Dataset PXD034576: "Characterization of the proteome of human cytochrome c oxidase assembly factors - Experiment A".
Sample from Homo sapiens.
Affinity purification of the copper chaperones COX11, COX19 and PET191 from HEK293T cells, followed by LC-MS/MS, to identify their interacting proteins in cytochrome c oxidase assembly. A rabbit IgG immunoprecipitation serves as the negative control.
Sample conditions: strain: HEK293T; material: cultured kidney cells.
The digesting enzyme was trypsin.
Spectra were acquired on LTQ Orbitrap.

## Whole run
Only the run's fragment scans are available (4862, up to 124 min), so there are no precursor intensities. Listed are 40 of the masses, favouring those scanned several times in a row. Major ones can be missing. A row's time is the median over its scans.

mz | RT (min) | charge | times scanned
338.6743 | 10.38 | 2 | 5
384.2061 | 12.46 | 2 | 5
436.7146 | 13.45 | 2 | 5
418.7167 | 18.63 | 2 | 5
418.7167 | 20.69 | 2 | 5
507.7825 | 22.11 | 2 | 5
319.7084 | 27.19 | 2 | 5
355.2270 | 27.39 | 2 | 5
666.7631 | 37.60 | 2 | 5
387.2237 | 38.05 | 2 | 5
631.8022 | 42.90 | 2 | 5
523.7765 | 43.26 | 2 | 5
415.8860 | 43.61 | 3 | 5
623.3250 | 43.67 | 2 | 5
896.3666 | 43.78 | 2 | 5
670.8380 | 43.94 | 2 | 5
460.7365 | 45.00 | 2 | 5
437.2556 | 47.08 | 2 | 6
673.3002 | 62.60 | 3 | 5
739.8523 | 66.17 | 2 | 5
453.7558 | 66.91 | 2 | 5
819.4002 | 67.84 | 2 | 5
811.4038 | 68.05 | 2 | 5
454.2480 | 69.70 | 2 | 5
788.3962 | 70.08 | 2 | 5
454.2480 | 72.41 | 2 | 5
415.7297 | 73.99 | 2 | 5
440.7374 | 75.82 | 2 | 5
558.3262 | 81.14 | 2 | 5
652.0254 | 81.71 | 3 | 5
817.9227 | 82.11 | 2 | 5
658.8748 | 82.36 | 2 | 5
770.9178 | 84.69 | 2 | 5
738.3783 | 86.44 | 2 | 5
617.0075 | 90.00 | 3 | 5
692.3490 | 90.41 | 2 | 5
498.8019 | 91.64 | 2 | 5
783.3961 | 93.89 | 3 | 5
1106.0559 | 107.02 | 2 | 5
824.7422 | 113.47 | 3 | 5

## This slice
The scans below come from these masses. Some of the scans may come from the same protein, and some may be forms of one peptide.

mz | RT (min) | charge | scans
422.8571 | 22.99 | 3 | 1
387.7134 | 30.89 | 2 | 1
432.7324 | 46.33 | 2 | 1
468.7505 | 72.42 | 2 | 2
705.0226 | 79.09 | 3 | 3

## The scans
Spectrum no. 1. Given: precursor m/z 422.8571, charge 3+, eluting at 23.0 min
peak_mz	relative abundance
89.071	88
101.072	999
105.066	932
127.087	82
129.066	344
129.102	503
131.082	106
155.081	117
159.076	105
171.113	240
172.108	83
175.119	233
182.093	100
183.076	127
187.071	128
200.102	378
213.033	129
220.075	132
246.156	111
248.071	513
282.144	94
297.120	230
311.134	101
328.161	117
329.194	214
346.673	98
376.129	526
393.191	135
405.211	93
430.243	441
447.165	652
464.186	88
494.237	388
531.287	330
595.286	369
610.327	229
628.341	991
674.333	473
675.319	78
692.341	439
Top candidate: SC(cam)QAQPTTM(ox)AR [0.99]
Source protein: Kappa-casein (CSN3, P02668, Bos taurus), a common contaminant
Annotation: 175.119 = y(1) +R, 246.156 = y(2) +A, 393.191 = y(3) +M(ox), 494.237 = y(4) +T, 595.286 = y(5) +T, 692.341 = y(6) +P, 346.673 = y(6)(2+), 248.071 = b(2) +SC(cam), 376.129 = b(3) +Q, 447.165 = b(4) +A, 329.194 = y(3)-CH4SO, 430.243 = y(4)-CH4SO, 531.287 = y(5)-CH4SO, 628.341 = y(6)-CH4SO, 674.333 = y(6)-H2O, 675.319 = y(6)-NH3, 220.075 = a(2), 328.161 = QAQ internal, 101.072 = immonium Q

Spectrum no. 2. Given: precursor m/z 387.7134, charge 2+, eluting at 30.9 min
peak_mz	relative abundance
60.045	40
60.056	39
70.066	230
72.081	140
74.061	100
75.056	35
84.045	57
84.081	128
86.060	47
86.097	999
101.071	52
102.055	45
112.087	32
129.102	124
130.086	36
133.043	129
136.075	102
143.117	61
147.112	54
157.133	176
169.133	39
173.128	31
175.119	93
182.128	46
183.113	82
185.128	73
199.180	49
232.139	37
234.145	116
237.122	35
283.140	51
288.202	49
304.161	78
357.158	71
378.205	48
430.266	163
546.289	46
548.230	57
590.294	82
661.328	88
Top candidate: LAC(cam)PVSK [0.99]
Source protein: Leucine-rich PPR motif-containing protein, mitochondrial (LRPPRC, P42704)
Annotation: 147.112 = y(1) +K, 234.145 = y(2) +S, 430.266 = y(4) +PV, 590.294 = y(5) +C(cam), 661.328 = y(6) +A, 185.128 = b(2) +LA, 129.102 = y(1)-H2O, 130.086 = y(1)-NH3, 157.133 = a(2), 357.158 = C(cam)PV internal, 60.045 = immonium S, 70.066 = immonium P, 72.081 = immonium V, 84.081 = immonium K-NH3, 86.097 = immonium L/I, 133.043 = immonium C(cam)

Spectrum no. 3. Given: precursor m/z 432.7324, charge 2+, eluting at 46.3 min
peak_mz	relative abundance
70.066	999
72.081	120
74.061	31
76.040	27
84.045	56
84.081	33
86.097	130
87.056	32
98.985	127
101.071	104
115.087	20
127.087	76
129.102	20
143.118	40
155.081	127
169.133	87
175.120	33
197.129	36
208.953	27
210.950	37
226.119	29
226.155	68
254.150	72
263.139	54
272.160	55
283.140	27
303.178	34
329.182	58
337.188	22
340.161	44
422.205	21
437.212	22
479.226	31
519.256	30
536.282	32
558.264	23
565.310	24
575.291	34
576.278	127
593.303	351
Top candidate: GQPGVPGVPG [0.85] / GQPGPVGVPG [0.05]
Source protein: Collagen alpha-2(IV) chain (COL4A2, P08572)
Annotation (top candidate): 76.040 = y(1) +G, 272.160 = y(3) +VP, 329.182 = y(4) +G, 283.140 = b(3) +GQP, 340.161 = b(4) +G, 536.282 = b(6) +VP, 593.303 = b(7) +G, 155.081 = y(2)-H2O, 254.150 = y(3)-H2O, 422.205 = b(5)-NH3, 519.256 = b(6)-NH3, 575.291 = b(7)-H2O, 576.278 = b(7)-NH3, 565.310 = a(7), 169.133 = VP-CO internal, 197.129 = VP internal, 226.119 = QP internal, 70.066 = immonium P, 72.081 = immonium V, 84.045 = immonium Q-NH3, 101.071 = immonium Q

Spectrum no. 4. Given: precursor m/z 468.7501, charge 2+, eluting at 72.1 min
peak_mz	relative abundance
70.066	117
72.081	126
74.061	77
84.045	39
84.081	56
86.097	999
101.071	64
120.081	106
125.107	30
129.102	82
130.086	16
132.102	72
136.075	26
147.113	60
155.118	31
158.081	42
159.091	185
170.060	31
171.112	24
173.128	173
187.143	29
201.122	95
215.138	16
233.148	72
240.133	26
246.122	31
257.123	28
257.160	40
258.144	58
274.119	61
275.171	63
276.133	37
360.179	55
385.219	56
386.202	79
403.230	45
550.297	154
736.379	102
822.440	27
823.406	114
Top candidate: LSWFQQK [0.99]
Annotation: 147.113 = y(1) +K, 275.171 = y(2) +Q, 403.230 = y(3) +Q, 550.297 = y(4) +F, 736.379 = y(5) +W, 823.406 = y(6) +S, 201.122 = b(2) +LS, 129.102 = y(1)-H2O, 130.086 = y(1)-NH3, 257.160 = y(2)-H2O, 258.144 = y(2)-NH3, 385.219 = y(3)-H2O, 386.202 = y(3)-NH3, 360.179 = y(5)-NH3(2+), 173.128 = a(2), 246.122 = SW-CO internal, 257.123 = QQ internal, 274.119 = SW internal, 276.133 = FQ internal, 84.045 = immonium Q-NH3, 84.081 = immonium K-NH3, 86.097 = immonium L/I, 101.071 = immonium Q, 120.081 = immonium F, 159.091 = immonium W

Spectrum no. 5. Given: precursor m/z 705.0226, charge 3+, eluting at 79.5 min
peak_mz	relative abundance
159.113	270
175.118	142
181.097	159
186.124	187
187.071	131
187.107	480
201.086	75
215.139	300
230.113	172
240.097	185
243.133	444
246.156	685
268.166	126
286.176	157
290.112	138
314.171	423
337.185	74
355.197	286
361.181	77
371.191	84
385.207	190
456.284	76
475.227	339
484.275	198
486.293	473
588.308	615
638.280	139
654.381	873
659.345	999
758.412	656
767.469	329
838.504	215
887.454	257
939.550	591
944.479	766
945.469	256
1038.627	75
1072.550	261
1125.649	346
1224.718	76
Top candidate: LEAAVTQAEQQGEVALNDAR [0.99]
Annotation: 175.118 = y(1) +R, 246.156 = y(2) +A, 361.181 = y(3) +D, 181.097 = y(3)(2+), 475.227 = y(4) +N, 588.308 = y(5) +L, 659.345 = y(6) +A, 758.412 = y(7) +V, 887.454 = y(8) +E, 944.479 = y(9) +G, 1072.550 = y(10) +Q, 243.133 = b(2) +LE, 314.171 = b(3) +A, 385.207 = b(4) +A, 484.275 = b(5) +V, 215.139 = a(2), 286.176 = a(3), 456.284 = a(5), 187.071 = GE internal, 201.086 = EA internal, 230.113 = TQ internal, 371.191 = EAAV internal

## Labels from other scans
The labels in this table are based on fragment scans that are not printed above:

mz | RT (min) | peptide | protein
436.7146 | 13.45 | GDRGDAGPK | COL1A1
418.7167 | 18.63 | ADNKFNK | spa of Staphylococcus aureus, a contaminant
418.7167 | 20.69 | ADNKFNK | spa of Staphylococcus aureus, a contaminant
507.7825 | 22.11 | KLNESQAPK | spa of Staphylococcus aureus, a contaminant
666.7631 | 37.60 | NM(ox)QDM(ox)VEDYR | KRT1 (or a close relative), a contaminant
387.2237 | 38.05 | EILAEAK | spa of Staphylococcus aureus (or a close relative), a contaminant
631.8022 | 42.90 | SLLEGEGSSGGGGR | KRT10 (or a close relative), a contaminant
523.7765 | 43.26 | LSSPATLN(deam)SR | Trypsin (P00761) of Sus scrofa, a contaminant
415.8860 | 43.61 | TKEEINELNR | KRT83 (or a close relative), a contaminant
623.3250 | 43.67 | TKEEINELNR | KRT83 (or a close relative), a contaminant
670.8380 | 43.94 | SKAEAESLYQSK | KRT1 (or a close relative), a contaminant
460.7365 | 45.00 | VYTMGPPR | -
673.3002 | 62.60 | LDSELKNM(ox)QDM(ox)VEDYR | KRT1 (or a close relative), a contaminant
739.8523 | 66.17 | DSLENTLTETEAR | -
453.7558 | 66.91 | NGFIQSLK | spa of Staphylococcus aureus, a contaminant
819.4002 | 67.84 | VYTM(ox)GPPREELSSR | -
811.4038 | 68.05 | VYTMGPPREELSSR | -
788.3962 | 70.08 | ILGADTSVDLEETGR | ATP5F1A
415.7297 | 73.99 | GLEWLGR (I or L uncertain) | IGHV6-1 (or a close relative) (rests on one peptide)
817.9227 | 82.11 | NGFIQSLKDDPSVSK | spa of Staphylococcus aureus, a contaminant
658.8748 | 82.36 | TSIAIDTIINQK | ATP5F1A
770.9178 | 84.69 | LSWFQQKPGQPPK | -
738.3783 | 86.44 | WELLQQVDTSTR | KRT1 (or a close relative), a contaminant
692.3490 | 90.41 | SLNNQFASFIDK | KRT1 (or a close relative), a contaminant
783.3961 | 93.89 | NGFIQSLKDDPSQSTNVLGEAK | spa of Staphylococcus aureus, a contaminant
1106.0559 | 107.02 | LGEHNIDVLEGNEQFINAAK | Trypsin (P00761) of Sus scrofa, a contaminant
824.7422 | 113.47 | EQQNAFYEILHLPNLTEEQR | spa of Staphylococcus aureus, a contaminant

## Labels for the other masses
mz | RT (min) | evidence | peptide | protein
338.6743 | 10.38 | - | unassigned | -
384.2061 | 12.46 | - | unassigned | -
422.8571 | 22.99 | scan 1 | SC(cam)QAQPTTM(ox)AR | CSN3 of Bos taurus, a contaminant
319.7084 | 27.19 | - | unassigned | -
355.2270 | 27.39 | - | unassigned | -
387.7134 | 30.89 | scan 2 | LAC(cam)PVSK | LRPPRC
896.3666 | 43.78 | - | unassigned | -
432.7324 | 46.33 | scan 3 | GQPGVPGVPG | COL4A2
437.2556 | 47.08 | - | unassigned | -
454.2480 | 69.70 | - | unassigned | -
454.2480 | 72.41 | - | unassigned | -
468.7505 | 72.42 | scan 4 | LSWFQQK | -
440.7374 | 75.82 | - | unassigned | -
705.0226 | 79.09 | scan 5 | LEAAVTQAEQQGEVALNDAR | -
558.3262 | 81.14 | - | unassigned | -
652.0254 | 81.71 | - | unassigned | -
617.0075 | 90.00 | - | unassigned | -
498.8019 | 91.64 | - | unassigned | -